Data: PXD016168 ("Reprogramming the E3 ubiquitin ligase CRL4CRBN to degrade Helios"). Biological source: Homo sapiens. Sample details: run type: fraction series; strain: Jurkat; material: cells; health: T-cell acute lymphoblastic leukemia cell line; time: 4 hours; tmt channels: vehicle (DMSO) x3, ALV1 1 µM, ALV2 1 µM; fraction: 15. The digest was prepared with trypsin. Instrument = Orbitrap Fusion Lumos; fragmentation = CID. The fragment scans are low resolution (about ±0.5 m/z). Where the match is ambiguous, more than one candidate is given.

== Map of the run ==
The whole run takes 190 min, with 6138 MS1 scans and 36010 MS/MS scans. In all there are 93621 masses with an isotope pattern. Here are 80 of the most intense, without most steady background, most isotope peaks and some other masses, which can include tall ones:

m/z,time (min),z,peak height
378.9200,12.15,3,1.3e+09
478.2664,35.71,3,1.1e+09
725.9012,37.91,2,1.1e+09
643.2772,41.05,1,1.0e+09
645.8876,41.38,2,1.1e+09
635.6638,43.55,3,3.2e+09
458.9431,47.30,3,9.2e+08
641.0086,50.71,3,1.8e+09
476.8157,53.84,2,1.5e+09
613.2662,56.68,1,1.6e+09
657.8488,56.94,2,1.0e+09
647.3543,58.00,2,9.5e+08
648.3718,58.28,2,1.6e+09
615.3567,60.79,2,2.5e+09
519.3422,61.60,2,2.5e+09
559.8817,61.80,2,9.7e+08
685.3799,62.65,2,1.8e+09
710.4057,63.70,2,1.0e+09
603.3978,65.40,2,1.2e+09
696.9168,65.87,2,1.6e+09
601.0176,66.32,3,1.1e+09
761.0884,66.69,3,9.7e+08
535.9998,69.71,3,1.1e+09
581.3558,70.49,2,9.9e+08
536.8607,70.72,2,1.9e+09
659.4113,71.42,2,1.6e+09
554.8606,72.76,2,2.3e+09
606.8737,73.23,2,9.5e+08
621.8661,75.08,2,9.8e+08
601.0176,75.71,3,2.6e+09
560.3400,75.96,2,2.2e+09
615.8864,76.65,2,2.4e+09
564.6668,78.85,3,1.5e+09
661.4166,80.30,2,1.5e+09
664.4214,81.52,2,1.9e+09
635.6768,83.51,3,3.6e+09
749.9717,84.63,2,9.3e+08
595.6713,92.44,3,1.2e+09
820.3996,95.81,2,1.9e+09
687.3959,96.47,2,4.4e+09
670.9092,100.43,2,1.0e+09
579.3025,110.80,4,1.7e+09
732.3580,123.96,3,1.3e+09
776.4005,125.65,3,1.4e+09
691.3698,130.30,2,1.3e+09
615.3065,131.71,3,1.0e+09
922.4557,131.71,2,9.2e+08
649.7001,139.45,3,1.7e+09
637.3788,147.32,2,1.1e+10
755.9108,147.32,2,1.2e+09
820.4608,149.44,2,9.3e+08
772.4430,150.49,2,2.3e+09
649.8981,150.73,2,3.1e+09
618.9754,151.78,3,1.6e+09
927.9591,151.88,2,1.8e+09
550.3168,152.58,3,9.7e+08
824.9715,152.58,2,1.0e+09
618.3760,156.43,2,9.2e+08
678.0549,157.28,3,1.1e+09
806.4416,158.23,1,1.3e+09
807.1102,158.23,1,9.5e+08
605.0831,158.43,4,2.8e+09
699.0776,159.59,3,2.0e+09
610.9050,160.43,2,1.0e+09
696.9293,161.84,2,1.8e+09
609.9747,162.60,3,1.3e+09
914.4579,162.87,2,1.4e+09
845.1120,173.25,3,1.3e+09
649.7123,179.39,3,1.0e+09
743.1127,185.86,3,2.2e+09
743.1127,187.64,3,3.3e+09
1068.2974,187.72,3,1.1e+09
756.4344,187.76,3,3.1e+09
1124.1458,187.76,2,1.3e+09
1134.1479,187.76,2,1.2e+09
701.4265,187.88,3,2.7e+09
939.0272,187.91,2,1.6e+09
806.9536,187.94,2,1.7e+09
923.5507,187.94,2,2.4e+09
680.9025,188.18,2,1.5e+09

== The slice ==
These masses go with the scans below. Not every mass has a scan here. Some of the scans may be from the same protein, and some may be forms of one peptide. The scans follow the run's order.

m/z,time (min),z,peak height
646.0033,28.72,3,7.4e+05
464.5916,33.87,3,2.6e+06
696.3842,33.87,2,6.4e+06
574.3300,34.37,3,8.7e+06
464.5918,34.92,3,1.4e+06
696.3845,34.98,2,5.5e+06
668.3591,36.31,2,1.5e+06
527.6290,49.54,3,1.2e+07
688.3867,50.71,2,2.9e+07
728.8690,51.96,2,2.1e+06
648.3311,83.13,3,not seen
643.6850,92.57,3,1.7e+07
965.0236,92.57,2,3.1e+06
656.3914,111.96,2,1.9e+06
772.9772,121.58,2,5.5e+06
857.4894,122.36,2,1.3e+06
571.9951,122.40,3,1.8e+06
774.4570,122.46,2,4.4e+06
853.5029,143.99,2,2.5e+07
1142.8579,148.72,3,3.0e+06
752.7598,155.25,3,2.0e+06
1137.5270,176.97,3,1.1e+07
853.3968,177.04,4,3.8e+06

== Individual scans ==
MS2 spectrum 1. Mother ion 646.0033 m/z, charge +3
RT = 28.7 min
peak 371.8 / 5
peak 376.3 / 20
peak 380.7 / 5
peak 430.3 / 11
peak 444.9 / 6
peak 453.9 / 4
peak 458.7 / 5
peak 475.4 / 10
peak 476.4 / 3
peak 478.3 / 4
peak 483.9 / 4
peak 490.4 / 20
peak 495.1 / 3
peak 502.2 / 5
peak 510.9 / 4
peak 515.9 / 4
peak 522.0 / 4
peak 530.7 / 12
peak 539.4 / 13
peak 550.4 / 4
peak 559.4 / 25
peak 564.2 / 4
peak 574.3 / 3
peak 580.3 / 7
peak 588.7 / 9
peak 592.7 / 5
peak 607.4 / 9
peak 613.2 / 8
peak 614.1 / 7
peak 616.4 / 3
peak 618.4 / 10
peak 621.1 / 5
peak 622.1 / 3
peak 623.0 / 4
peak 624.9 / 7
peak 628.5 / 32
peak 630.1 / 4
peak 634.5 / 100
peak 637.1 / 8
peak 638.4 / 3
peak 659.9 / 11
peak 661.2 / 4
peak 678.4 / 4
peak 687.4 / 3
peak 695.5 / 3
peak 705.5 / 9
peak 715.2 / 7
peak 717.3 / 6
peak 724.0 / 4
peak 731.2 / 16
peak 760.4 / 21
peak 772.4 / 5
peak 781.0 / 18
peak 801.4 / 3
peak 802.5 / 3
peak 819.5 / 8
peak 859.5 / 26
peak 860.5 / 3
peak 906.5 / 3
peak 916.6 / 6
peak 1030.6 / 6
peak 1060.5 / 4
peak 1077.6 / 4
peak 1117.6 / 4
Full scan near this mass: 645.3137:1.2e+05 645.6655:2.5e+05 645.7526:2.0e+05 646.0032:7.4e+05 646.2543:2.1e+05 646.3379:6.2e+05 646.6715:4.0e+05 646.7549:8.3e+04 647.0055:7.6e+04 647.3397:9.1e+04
Assignments:
ion	m/z
y(1)	376.3
y(2)	490.4
y(3)	618.4
y(4)	705.5
y(5)	819.5
y(6)	906.5
y(7)++	510.9
y(8)	1077.6
y(8)++	539.4
y(9)++	588.7
y(10)++	638.4
b(3)	574.3
b(5)	760.4
b(6)	859.5
b(6)++	430.3
b(7)	916.6
b(7)++	458.7
b(8)	1030.6
b(8)++	515.9
b(9)	1117.6
b(9)++	559.4
b(10)++	616.4
b(11)++	659.9
b(13)++	781.0
y(5)-NH3	802.5
b(10)-H2O++	607.4
b(6) M+1	860.5
Peptide call: [TMT6plex]-SPC[Carbamidomethyl]SVVGNSNSQNK[TMT6plex] (prob. 0.99)

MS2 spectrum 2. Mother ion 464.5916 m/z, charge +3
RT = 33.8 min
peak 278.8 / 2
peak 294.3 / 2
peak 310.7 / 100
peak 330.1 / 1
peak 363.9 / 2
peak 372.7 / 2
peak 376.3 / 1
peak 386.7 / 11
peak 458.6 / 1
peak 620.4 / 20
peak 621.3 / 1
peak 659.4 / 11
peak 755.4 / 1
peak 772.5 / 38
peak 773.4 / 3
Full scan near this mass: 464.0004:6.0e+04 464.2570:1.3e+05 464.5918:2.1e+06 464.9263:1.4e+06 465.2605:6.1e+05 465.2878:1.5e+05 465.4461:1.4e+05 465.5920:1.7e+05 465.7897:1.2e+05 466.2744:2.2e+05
Assignments:
ion	m/z
y(3)	620.4
y(3)++	310.7
b(4)	659.4
b(5)	772.5
b(5)++	386.7
y(3) M+1	621.3
b(5) M+1	773.4
Peptide call: [TMT6plex]-EENGIPM[Oxidation]K[TMT6plex] (prob. 0.90)

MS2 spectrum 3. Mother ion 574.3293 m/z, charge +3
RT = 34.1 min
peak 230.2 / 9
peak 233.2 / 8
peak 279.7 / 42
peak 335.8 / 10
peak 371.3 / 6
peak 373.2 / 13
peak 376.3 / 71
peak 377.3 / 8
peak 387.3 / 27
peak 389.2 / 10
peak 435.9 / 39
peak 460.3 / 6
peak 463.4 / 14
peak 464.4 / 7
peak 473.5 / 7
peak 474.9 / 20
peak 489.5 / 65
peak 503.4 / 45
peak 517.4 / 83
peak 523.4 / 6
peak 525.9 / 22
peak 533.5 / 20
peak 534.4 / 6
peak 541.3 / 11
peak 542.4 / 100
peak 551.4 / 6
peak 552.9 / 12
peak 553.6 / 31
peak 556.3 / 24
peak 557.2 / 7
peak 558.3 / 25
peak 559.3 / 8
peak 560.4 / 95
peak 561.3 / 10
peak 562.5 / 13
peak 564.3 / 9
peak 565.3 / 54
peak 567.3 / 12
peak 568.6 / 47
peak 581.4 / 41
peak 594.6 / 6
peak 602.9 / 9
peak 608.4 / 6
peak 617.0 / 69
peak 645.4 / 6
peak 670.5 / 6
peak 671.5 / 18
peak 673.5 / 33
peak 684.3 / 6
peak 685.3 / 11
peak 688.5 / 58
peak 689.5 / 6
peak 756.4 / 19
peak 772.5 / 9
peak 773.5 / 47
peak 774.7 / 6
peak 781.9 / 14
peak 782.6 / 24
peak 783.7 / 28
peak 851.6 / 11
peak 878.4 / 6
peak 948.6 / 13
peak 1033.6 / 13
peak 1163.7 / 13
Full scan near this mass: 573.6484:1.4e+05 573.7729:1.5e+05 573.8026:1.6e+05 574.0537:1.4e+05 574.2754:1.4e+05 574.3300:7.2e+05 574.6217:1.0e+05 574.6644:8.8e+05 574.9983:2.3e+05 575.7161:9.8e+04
Assignments:
ion	m/z
y(1)	376.3
y(2)	489.5
y(3)	560.4
y(4)	688.5
y(5)	851.6
y(6)	948.6
y(6)++	474.9
y(8)	1163.7
b(3)	558.3
b(3)++	279.7
b(4)	645.4
b(5)	773.5
b(5)++	387.3
b(6)++	435.9
b(7)	1033.6
b(7)++	517.4
b(8)++	581.4
b(9)++	617.0
b(10)++	673.5
y(3)-H2O	542.4
y(4)-H2O	670.5
y(4)-NH3	671.5
b(3)-NH3	541.3
b(5)-NH3	756.4
precursor-H2O+++	568.6
y(1) M+1	377.3
b(3) M+1	559.3
y(3) M+1	561.3
y(4) M+1	689.5
b(5) M+1	774.7
Peptide call: [TMT6plex]-RGDSQPYQALK[TMT6plex] (prob. 0.99)

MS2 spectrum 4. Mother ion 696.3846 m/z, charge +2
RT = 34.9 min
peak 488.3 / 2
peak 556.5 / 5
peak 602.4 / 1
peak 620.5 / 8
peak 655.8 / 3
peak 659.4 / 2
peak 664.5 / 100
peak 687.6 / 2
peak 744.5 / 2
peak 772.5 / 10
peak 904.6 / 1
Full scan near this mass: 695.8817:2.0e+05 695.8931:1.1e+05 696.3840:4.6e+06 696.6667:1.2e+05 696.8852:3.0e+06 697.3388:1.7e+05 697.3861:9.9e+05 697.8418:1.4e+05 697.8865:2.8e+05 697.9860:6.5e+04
The same neutral mass as scan 2, at another charge. Shared peaks include that scan's b(4), b(5) and y(3).
Assignments:
ion	m/z
y(3)	620.5
y(6)	904.6
b(2)	488.3
b(4)	659.4
b(5)	772.5
a(5)	744.5
precursor-H2O++	687.6
Peptide call: [TMT6plex]-EENGIPM[Oxidation]K[TMT6plex] (prob. 0.90)

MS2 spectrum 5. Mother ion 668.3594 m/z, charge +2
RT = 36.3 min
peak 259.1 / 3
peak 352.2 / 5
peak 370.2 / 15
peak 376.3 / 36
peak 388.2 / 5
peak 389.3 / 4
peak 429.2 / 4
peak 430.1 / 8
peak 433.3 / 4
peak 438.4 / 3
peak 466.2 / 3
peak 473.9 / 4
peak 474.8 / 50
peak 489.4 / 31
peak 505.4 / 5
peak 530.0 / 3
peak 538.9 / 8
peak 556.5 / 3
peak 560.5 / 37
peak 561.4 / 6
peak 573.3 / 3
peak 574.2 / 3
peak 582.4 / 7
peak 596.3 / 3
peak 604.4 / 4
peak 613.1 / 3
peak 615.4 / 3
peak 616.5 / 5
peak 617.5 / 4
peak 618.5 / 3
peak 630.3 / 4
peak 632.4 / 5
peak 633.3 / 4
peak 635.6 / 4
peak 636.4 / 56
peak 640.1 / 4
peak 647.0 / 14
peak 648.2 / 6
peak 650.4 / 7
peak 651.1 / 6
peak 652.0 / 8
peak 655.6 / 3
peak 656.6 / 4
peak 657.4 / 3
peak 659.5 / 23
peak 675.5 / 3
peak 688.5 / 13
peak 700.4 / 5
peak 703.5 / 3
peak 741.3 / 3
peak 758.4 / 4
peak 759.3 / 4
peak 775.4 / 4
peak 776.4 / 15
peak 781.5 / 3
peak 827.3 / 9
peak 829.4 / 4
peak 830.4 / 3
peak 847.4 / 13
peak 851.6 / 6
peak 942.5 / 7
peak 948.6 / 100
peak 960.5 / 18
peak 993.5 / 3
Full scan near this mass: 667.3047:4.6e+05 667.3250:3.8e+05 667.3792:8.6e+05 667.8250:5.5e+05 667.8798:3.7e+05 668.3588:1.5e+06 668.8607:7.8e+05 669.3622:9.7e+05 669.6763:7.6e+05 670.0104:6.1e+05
Compared with scan 3, the neutral mass is about 385.26 Da lighter. Shared peaks include scan 3's y(1), y(2), y(3), y(4), y(5), y(6) and y(6)++. Moved by the same mass: that scan's b(5) to 388.2 (b(4) here), b(7) to 648.2 (b(6) here).
Assignments:
ion	m/z
y(1)	376.3
y(2)	489.4
y(3)	560.5
y(4)	688.5
y(5)	851.6
y(6)	948.6
y(6)++	474.8
y(7)++	538.9
y(8)++	582.4
b(4)	388.2
b(6)	648.2
b(7)	776.4
b(8)	847.4
b(9)	960.5
b(4)-H2O	370.2
b(6)-H2O	630.3
b(7)-H2O	758.4
b(7)-NH3	759.3
b(8)-H2O	829.4
b(9)-H2O	942.5
precursor-H2O++	659.5
y(3) M+1	561.4
Peptide call: GDSQPYQALK[TMT6plex] (prob. 0.99)

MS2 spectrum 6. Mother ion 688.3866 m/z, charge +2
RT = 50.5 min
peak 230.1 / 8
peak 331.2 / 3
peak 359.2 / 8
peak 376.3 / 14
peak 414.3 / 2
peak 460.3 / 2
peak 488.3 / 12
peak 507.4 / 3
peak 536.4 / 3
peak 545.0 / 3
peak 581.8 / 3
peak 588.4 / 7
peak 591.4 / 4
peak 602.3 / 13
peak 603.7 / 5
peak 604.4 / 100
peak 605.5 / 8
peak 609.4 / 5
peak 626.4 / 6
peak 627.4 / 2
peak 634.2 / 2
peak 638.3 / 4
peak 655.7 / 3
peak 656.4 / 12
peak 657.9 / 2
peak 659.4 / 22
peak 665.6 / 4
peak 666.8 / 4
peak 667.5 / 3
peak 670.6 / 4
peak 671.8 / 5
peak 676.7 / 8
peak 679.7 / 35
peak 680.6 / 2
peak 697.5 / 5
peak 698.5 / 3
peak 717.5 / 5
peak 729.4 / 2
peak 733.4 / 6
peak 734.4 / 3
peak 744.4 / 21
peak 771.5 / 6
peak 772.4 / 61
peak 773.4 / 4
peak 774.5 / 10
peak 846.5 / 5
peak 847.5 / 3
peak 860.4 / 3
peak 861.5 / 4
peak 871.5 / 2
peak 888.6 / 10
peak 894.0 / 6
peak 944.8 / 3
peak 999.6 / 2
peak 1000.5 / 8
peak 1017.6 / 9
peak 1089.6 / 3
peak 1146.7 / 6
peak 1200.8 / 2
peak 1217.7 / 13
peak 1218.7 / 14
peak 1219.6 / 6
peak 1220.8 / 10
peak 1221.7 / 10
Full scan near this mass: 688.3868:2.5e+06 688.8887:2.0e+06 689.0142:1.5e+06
Against scan 2, the neutral mass is about 15.99 Da lighter. Shared peaks include scan 2's b(4) and b(5). Shifted by that mass: that scan's y(3) to 604.4.
Assignments:
ion	m/z
y(1)	376.3
y(2)	507.4
y(3)	604.4
y(4)	717.5
y(5)	774.5
y(6)	888.6
y(7)	1017.6
b(2)	488.3
b(3)	602.3
b(4)	659.4
b(5)	772.4
y(6)-NH3	871.5
y(7)-H2O	999.6
a(1)	331.2
a(2)	460.3
a(5)	744.4
precursor-H2O++	679.7
y(3) M+1	605.5
b(5) M+1	773.4
Peptide call: [TMT6plex]-EENGIPMK[TMT6plex] (prob. 0.99)

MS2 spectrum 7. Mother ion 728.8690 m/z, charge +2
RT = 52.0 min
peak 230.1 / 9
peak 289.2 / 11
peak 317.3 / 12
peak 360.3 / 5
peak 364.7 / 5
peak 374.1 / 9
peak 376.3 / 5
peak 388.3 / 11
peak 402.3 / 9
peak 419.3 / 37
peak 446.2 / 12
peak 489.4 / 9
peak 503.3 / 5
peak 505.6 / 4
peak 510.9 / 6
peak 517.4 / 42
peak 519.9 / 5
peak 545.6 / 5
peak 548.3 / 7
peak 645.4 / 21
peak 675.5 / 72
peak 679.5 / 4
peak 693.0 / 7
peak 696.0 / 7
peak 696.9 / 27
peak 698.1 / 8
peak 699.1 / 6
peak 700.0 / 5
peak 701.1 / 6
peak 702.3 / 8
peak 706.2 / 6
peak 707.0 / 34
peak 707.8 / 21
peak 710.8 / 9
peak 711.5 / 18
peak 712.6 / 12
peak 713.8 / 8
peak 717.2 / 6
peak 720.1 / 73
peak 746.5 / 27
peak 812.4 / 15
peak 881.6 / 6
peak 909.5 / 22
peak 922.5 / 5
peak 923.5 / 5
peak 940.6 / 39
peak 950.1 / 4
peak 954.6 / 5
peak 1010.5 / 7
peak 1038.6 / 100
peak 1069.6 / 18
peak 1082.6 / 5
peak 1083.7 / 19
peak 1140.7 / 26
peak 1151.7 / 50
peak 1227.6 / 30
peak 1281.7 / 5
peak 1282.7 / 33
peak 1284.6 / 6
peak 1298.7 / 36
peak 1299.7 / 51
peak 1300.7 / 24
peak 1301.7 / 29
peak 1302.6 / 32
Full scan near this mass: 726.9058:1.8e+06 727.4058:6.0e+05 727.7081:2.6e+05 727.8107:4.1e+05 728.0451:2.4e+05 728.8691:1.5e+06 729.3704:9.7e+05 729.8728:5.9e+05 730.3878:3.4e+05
Assignments:
ion	m/z
y(3)	419.3
y(4)	548.3
y(5)	711.5
y(6)	812.4
y(7)	940.6
y(8)	1069.6
y(9)	1140.7
b(1)	317.3
b(2)	388.3
b(3)	517.4
b(4)	645.4
b(5)	746.5
b(6)	909.5
b(7)	1038.6
b(8)	1151.7
b(9)	1282.7
y(3)-NH3	402.3
y(7)-H2O	922.5
a(2)	360.3
a(3)	489.4
a(6)	881.6
a(7)	1010.5
y(2)-NH3 or a(1)	289.2
precursor-H2O++	720.1
Peptide call: [TMT6plex]-SAEQTYELMR (prob. 0.99)

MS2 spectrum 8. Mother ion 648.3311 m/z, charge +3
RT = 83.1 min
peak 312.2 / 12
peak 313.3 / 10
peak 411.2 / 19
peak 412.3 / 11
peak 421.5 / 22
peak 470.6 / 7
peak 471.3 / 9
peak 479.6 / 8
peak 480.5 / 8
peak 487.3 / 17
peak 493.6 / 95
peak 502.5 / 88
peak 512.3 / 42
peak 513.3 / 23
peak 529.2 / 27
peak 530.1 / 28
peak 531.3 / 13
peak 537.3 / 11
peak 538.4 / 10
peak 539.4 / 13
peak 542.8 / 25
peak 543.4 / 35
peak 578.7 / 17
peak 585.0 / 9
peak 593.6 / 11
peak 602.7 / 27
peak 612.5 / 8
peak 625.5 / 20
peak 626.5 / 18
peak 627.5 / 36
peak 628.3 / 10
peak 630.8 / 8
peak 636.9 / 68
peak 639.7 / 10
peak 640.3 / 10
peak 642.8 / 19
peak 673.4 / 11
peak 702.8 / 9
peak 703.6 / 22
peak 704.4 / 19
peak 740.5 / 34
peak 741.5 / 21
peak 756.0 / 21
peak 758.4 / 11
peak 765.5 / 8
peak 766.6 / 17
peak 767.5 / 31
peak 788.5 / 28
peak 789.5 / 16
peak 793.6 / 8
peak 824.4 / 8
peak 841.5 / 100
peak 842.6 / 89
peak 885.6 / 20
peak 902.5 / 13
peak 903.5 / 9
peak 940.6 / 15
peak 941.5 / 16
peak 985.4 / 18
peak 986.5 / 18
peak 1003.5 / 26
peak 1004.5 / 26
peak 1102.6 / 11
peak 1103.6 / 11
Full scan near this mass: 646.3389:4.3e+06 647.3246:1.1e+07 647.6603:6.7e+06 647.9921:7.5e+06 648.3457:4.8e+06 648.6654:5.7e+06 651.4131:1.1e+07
Assignments:
ion	m/z
y(2)	312.2
y(3)	411.2
y(4)	512.3
y(5)	625.5
y(6)	740.5
y(7)	841.5
y(7)++	421.5
y(8)	940.6
y(8)++	470.6
y(10)++	578.7
y(13)++	793.6
b(2)	487.3
b(3)	673.4
b(4)	788.5
b(5)	902.5
b(6)	1003.5
b(6)++	502.5
b(7)	1102.6
y(7)-NH3	824.4
b(6)-NH3	986.5
b(7)-H2O++	542.8
b(4) M+1	789.5
b(5) M+1	903.5
Peptide call: [TMT6plex]-QEWDNTVTDLTVHR (prob. 0.99)

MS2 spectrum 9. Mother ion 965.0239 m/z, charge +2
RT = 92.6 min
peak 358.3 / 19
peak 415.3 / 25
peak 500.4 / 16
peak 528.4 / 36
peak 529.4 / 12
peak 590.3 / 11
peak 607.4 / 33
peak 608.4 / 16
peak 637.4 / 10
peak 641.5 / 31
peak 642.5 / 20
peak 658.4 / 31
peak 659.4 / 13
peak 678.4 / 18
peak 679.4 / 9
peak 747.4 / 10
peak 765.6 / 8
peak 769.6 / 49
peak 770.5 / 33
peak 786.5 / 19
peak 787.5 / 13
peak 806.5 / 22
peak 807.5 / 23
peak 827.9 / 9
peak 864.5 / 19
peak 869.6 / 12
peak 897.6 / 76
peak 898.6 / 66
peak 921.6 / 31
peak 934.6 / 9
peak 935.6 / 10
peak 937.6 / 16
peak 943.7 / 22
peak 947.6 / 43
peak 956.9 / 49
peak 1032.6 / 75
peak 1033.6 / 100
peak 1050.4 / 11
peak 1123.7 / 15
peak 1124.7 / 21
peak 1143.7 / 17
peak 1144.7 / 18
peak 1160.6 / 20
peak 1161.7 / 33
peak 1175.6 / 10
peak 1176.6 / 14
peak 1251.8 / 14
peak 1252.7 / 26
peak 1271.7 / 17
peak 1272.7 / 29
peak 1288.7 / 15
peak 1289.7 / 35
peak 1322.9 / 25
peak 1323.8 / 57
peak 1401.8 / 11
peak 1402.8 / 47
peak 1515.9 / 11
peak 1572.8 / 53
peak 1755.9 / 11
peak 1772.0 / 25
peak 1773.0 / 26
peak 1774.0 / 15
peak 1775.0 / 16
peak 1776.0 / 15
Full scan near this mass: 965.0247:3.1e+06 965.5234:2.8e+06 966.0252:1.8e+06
Assignments:
ion	m/z
y(5)	607.4
y(6)	678.4
y(7)	806.5
y(8)	935.6
y(9)	1032.6
y(10)	1160.6
y(11)	1288.7
y(12)	1401.8
y(14)++	786.5
b(1)	358.3
b(2)	415.3
b(3)	528.4
b(4)	641.5
b(5)	769.6
b(6)	897.6
b(8)	1123.7
b(9)	1251.8
b(10)	1322.9
y(5)-NH3	590.3
y(10)-NH3	1143.7
y(11)-NH3	1271.7
a(3)	500.4
a(6)	869.6
precursor-NH3++	956.9
b(3) M+1	529.4
y(5) M+1	608.4
y(6) M+1	679.4
Peptide call: [TMT6plex]-QGLLQQPEQAPFTSR (prob. 0.99)

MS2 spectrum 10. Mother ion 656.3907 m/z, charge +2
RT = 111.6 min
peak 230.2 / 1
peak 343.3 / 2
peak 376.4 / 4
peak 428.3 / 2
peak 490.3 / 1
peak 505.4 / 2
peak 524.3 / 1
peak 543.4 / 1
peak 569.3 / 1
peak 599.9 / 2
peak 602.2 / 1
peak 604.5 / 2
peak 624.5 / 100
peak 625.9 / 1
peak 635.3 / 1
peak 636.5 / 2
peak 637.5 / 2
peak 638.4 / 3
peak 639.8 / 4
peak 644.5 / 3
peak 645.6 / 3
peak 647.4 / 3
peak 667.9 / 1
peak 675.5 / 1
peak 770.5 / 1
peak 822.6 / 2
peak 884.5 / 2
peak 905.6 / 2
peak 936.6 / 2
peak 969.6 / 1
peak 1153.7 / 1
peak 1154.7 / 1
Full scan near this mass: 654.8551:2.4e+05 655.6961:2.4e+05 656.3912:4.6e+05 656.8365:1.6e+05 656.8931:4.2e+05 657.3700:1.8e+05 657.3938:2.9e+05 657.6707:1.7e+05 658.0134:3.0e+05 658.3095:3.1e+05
Assignments:
ion	m/z
y(1)	376.4
y(2)	505.4
y(3)	604.5
b(6)	936.6
precursor-H2O++	647.4
Peptide call: [TMT6plex]-LM[Oxidation]FAVEK[TMT6plex] (prob. 0.85); alternatively another sequence or form (prob. 0.15)

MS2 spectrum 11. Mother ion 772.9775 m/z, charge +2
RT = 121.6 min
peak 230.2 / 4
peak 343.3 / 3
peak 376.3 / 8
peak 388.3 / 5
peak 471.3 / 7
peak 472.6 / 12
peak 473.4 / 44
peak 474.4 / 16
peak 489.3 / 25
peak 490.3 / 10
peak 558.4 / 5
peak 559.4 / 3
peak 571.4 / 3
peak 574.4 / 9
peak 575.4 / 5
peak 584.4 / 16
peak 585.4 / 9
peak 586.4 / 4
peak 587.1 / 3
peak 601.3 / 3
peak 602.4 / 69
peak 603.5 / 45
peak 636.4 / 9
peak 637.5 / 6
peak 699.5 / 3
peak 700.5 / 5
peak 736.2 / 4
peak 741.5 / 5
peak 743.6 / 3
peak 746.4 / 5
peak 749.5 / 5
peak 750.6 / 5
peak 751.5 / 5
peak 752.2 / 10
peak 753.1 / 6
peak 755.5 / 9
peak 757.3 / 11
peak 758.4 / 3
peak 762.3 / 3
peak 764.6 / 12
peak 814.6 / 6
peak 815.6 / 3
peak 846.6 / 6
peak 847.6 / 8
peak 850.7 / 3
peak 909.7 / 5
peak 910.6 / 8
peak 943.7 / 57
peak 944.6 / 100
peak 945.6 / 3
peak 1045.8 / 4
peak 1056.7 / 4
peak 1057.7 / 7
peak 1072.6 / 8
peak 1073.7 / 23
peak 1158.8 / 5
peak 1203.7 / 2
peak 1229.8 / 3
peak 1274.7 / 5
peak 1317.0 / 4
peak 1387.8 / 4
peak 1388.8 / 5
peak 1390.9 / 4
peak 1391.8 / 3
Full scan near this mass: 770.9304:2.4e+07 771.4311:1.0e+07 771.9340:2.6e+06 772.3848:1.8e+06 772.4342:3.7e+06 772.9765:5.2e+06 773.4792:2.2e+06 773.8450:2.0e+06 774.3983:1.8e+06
Assignments:
ion	m/z
y(1)	376.3
y(2)	473.4
y(3)	636.4
y(4)	749.5
y(5)	846.6
y(6)	943.7
y(6)++	472.6
y(7)	1056.7
b(2)	388.3
b(3)	489.3
b(4)	602.4
b(5)	699.5
b(7)	909.7
b(8)	1072.6
b(3)-H2O	471.3
b(4)-H2O	584.4
a(4)	574.4
y(2) M+1	474.4
b(3) M+1	490.3
Peptide call: [TMT6plex]-SATLPPLYPK[TMT6plex] (prob. 0.99)

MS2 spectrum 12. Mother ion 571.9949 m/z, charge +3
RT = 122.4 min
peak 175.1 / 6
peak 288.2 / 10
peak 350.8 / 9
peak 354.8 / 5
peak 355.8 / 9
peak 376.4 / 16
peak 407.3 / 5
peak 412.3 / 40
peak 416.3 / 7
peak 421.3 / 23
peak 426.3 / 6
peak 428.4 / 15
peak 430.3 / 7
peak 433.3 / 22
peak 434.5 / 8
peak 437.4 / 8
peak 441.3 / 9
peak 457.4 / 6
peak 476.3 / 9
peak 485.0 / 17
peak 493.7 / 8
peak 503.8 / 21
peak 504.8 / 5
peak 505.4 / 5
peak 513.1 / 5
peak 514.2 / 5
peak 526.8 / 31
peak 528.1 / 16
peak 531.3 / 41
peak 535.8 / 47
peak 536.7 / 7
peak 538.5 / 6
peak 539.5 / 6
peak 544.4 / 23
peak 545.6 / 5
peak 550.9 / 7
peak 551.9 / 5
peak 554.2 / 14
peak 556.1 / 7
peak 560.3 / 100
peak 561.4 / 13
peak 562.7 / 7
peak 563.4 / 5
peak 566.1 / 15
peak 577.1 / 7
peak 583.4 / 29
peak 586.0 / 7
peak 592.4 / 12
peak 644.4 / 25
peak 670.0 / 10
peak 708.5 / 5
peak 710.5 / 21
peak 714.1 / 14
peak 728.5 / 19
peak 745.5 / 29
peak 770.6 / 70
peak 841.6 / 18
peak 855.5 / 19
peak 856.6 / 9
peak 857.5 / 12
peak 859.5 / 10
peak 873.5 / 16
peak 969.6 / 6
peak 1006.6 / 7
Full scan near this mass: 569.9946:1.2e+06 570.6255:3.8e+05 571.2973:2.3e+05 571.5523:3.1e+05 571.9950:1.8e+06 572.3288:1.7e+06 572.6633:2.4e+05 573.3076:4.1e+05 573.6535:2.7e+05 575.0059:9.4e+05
Assignments:
ion	m/z
y(1)	175.1
y(2)	288.2
y(3)	416.3
y(4)	531.3
y(5)	644.4
y(6)	745.5
y(7)	873.5
y(7)++	437.4
y(10)++	586.0
b(3)	457.4
b(4)	544.4
b(6)	728.5
b(7)	841.6
b(7)++	421.3
b(8)	969.6
b(9)++	535.8
b(10)++	592.4
b(12)++	714.1
b(13)++	770.6
y(7)-H2O	855.5
y(7)-H2O++	428.4
b(6)-H2O	710.5
b(7)-H2O++	412.3
b(8)-H2O++	476.3
b(9)-H2O++	526.8
b(10)-H2O++	583.4
precursor-H2O+++	566.1
y(7)-H2O M+1	856.6
Peptide call: [TMT6plex]-GGLSPSIQTLDQIR (prob. 0.99)

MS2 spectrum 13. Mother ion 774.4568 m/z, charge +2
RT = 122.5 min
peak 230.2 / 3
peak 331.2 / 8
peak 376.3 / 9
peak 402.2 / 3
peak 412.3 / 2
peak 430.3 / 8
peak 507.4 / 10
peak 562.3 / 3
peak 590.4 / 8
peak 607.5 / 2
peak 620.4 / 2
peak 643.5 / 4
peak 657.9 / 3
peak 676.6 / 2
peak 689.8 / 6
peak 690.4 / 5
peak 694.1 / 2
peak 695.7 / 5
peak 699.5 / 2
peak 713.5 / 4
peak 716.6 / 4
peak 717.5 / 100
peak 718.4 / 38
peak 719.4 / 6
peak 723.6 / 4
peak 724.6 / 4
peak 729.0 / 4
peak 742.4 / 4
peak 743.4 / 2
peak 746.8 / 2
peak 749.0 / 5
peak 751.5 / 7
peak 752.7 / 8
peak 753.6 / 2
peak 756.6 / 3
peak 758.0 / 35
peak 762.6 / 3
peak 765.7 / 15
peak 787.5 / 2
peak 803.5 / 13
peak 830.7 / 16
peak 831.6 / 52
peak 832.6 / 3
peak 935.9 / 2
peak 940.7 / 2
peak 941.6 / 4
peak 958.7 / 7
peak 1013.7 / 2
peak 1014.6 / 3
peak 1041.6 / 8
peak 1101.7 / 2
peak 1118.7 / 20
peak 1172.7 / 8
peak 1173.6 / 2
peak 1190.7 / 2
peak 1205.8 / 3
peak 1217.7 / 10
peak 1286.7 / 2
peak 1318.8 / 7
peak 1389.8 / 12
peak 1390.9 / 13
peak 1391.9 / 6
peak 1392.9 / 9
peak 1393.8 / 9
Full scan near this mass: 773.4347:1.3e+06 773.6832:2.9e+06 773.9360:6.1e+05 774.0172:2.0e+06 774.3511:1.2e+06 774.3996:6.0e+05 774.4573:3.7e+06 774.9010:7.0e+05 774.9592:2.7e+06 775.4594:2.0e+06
Assignments:
ion	m/z
y(1)	376.3
y(2)	507.4
y(3)	620.4
y(4)	717.5
y(5)	830.7
y(6)	958.7
y(7)	1118.7
y(8)	1217.7
b(1)	331.2
b(2)	430.3
b(3)	590.4
b(5)	831.6
b(7)	1041.6
b(8)	1172.7
y(4)-H2O	699.5
y(6)-H2O	940.7
y(6)-NH3	941.6
y(7)-NH3	1101.7
b(2)-H2O	412.3
a(3)	562.3
a(4)	690.4
a(5)	803.5
precursor-H2O++	765.7
b(5) M+1	832.6
b(8) M+1	1173.6
Peptide call: [TMT6plex]-TVC[Carbamidomethyl]QIPLMK[TMT6plex] (prob. 0.99)

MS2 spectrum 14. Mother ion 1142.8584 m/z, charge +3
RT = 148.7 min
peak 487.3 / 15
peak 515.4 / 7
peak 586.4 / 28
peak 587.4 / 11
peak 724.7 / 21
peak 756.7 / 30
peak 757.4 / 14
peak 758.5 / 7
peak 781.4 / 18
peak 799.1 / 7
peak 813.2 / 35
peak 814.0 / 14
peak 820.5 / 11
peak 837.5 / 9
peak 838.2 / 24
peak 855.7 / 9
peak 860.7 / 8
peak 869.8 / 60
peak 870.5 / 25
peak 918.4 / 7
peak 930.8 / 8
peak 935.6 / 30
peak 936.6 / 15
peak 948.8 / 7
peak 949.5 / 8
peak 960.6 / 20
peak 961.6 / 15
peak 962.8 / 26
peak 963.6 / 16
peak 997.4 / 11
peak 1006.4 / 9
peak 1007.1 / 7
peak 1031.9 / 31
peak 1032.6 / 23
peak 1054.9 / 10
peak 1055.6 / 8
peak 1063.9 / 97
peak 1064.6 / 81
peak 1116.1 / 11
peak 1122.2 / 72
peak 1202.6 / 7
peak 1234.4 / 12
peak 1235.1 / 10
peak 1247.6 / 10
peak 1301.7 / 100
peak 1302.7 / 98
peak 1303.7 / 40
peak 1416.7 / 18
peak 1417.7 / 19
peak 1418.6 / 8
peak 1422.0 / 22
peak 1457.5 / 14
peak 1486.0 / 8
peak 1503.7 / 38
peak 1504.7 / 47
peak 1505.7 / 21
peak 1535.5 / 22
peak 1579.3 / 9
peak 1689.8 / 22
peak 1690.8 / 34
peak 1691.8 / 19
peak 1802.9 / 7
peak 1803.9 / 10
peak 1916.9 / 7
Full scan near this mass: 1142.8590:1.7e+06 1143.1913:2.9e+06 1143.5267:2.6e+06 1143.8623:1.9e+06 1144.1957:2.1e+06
Assignments:
ion	m/z
y(5)	515.4
y(7)	758.5
y(9)	960.6
y(12)	1301.7
y(13)	1416.7
y(14)	1503.7
y(15)	1689.8
y(16)	1802.9
y(27)++	1535.5
b(2)	487.3
b(3)	586.4
b(5)	820.5
b(6)	935.6
b(11)++	756.7
b(12)++	813.2
b(13)++	869.8
b(14)++	962.8
b(15)++	1006.4
b(16)++	1063.9
b(19)++	1234.4
y(17)-H2O++	949.5
b(6)-NH3	918.4
b(3) M+1	587.4
b(6) M+1	936.6
y(9) M+1	961.6
y(12) M+1	1302.7
y(13) M+1	1417.7
y(16) M+1	1803.9
Peptide call: [TMT6plex]-QEVPHDGPM[Oxidation]C[Carbamidomethyl]DLLWSDPEDTTGWGVSPR (prob. 0.99)

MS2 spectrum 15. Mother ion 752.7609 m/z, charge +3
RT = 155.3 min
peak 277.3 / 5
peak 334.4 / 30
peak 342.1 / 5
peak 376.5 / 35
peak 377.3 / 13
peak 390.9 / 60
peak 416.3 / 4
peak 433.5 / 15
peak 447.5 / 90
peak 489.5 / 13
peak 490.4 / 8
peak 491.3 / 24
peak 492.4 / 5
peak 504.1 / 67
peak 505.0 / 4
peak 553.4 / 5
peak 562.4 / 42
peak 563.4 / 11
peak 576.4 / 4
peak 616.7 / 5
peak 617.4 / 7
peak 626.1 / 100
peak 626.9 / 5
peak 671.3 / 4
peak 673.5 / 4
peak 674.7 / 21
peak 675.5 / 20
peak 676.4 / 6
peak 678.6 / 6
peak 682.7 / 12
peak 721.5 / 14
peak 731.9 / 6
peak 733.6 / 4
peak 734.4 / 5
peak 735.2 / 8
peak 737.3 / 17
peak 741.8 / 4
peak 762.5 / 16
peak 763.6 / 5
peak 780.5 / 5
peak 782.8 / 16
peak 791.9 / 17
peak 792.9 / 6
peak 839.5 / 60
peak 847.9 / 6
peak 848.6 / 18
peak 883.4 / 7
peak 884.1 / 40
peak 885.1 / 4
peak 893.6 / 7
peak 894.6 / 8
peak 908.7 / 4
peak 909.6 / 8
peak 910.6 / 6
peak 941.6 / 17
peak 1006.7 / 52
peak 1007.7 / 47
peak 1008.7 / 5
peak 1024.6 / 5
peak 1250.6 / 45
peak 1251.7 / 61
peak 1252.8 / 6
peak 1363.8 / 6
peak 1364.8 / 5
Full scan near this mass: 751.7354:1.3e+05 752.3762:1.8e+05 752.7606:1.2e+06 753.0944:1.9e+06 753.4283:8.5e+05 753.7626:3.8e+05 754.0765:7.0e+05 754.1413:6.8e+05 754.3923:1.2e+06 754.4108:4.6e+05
Assignments:
ion	m/z
y(2)	491.3
y(3)	562.4
y(4)	675.5
y(5)	762.5
y(6)	909.6
y(7)	1024.6
y(9)	1250.6
y(9)++	626.1
y(10)	1363.8
y(10)++	682.7
b(2)	416.3
b(3)	553.4
b(3)++	277.3
b(4)++	334.4
b(5)	780.5
b(5)++	390.9
b(6)	893.6
b(6)++	447.5
b(7)	1006.7
b(7)++	504.1
b(10)++	674.7
b(12)++	791.9
b(14)++	883.4
y(10)-H2O++	673.5
b(12)-H2O++	782.8
y(2) M+1	492.4
y(3) M+1	563.4
y(4) M+1	676.4
y(10) M+1	1364.8
Peptide call: [TMT6plex]-SVHNIIIPEDFSIADK[TMT6plex] (prob. 0.99)

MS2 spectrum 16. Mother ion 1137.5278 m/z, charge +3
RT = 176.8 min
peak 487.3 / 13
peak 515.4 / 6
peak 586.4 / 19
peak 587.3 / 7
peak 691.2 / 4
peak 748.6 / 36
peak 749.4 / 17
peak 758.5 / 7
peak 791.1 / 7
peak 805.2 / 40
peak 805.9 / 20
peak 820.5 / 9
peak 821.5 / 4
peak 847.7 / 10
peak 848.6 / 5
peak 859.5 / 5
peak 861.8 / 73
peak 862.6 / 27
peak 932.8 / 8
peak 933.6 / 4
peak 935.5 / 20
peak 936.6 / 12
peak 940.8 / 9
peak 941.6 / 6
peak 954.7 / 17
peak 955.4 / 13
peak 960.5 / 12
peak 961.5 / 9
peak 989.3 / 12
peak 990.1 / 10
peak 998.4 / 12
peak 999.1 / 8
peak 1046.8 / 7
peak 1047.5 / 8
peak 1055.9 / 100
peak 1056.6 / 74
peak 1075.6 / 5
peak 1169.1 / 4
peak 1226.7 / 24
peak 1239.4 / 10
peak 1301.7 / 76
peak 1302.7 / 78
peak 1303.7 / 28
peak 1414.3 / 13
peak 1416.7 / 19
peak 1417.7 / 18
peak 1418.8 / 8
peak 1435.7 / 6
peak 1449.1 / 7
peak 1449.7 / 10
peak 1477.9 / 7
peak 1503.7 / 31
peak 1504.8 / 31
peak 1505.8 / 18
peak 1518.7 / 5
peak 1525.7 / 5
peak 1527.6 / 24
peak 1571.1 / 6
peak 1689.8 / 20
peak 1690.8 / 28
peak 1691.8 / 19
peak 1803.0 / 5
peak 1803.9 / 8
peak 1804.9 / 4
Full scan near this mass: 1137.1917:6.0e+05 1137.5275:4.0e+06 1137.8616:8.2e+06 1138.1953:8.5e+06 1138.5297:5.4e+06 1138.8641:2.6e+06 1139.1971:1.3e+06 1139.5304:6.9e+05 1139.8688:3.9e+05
Compared with scan 14, the neutral mass is about 15.99 Da lighter. The peaks in common include that scan's y(5), y(7), y(9), y(12), y(13), y(14), y(15) and y(16). Shifted by that mass, divided by the ion's charge: that scan's b(11)++ to 748.6, b(12)++ to 805.2, b(13)++ to 861.8, b(14)++ to 954.7, b(15)++ to 998.4.
Assignments:
ion	m/z
y(5)	515.4
y(7)	758.5
y(8)	859.5
y(9)	960.5
y(10)	1075.6
y(12)	1301.7
y(13)	1416.7
y(14)	1503.7
y(15)	1689.8
y(16)	1803.0
y(27)++	1527.6
b(2)	487.3
b(3)	586.4
b(5)	820.5
b(6)	935.5
b(11)++	748.6
b(12)++	805.2
b(13)++	861.8
b(14)++	954.7
b(15)++	998.4
b(16)++	1055.9
b(23)++	1449.1
b(3) M+1	587.3
b(5) M+1	821.5
b(6) M+1	936.6
y(9) M+1	961.5
y(13) M+1	1417.7
y(14) M+1	1504.8
Peptide call: [TMT6plex]-QEVPHDGPMC[Carbamidomethyl]DLLWSDPEDTTGWGVSPR (prob. 0.99)

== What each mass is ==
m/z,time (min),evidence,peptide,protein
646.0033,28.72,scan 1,[TMT6plex]-SPC[Carbamidomethyl]SVVGNSNSQNK[TMT6plex],RESF1
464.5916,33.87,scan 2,[TMT6plex]-EENGIPM[Oxidation]K[TMT6plex],PPA2
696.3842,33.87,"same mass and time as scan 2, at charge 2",[TMT6plex]-EENGIPM[Oxidation]K[TMT6plex],PPA2
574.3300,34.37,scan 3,[TMT6plex]-RGDSQPYQALK[TMT6plex],WAC
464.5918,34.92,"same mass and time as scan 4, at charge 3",[TMT6plex]-EENGIPM[Oxidation]K[TMT6plex],PPA2
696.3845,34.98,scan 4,[TMT6plex]-EENGIPM[Oxidation]K[TMT6plex],PPA2
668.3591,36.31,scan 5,GDSQPYQALK[TMT6plex],WAC
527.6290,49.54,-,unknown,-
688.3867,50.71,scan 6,[TMT6plex]-EENGIPMK[TMT6plex],PPA2
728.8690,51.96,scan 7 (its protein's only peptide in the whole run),[TMT6plex]-SAEQTYELMR,NUP85 (rests on one peptide)
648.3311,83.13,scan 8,[TMT6plex]-QEWDNTVTDLTVHR,SPICE1
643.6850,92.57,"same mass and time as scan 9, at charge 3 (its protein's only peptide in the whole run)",[TMT6plex]-QGLLQQPEQAPFTSR,HECTD4 (rests on one peptide)
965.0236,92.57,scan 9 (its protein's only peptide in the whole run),[TMT6plex]-QGLLQQPEQAPFTSR,HECTD4 (rests on one peptide)
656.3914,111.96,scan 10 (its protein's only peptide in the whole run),[TMT6plex]-LM[Oxidation]FAVEK[TMT6plex],ODR4 (rests on one peptide)
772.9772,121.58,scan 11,[TMT6plex]-SATLPPLYPK[TMT6plex],RESF1
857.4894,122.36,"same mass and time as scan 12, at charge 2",[TMT6plex]-GGLSPSIQTLDQIR,PPP4C
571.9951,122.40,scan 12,[TMT6plex]-GGLSPSIQTLDQIR,PPP4C
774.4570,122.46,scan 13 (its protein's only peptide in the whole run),[TMT6plex]-TVC[Carbamidomethyl]QIPLMK[TMT6plex],TRIM4 (rests on one peptide)
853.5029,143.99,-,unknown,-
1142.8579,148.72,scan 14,[TMT6plex]-QEVPHDGPM[Oxidation]C[Carbamidomethyl]DLLWSDPEDTTGWGVSPR,PPP4C
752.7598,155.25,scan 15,[TMT6plex]-SVHNIIIPEDFSIADK[TMT6plex],DIMT1
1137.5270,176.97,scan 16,[TMT6plex]-QEVPHDGPMC[Carbamidomethyl]DLLWSDPEDTTGWGVSPR,PPP4C
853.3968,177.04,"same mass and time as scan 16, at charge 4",[TMT6plex]-QEVPHDGPMC[Carbamidomethyl]DLLWSDPEDTTGWGVSPR,PPP4C

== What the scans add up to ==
- Scans 1 and 11: 2 peptides of Retroelement silencing factor 1 (RESF1, Q9HCM1). These scans cover residues 9-18 and 715-728 of its 1747 residues.
- Scans 3 and 5: 2 peptides of WW domain-containing adapter protein with coiled-coil (WAC, Q9BTA9). These scans cover residues 19-29 of its 647 residues.
- Scans 12, 14 and 16: 2 peptides of Serine/threonine-protein phosphatase 4 catalytic subunit (PPP4C, P60510). These scans cover residues 165-178 and 184-211 of its 307 residues.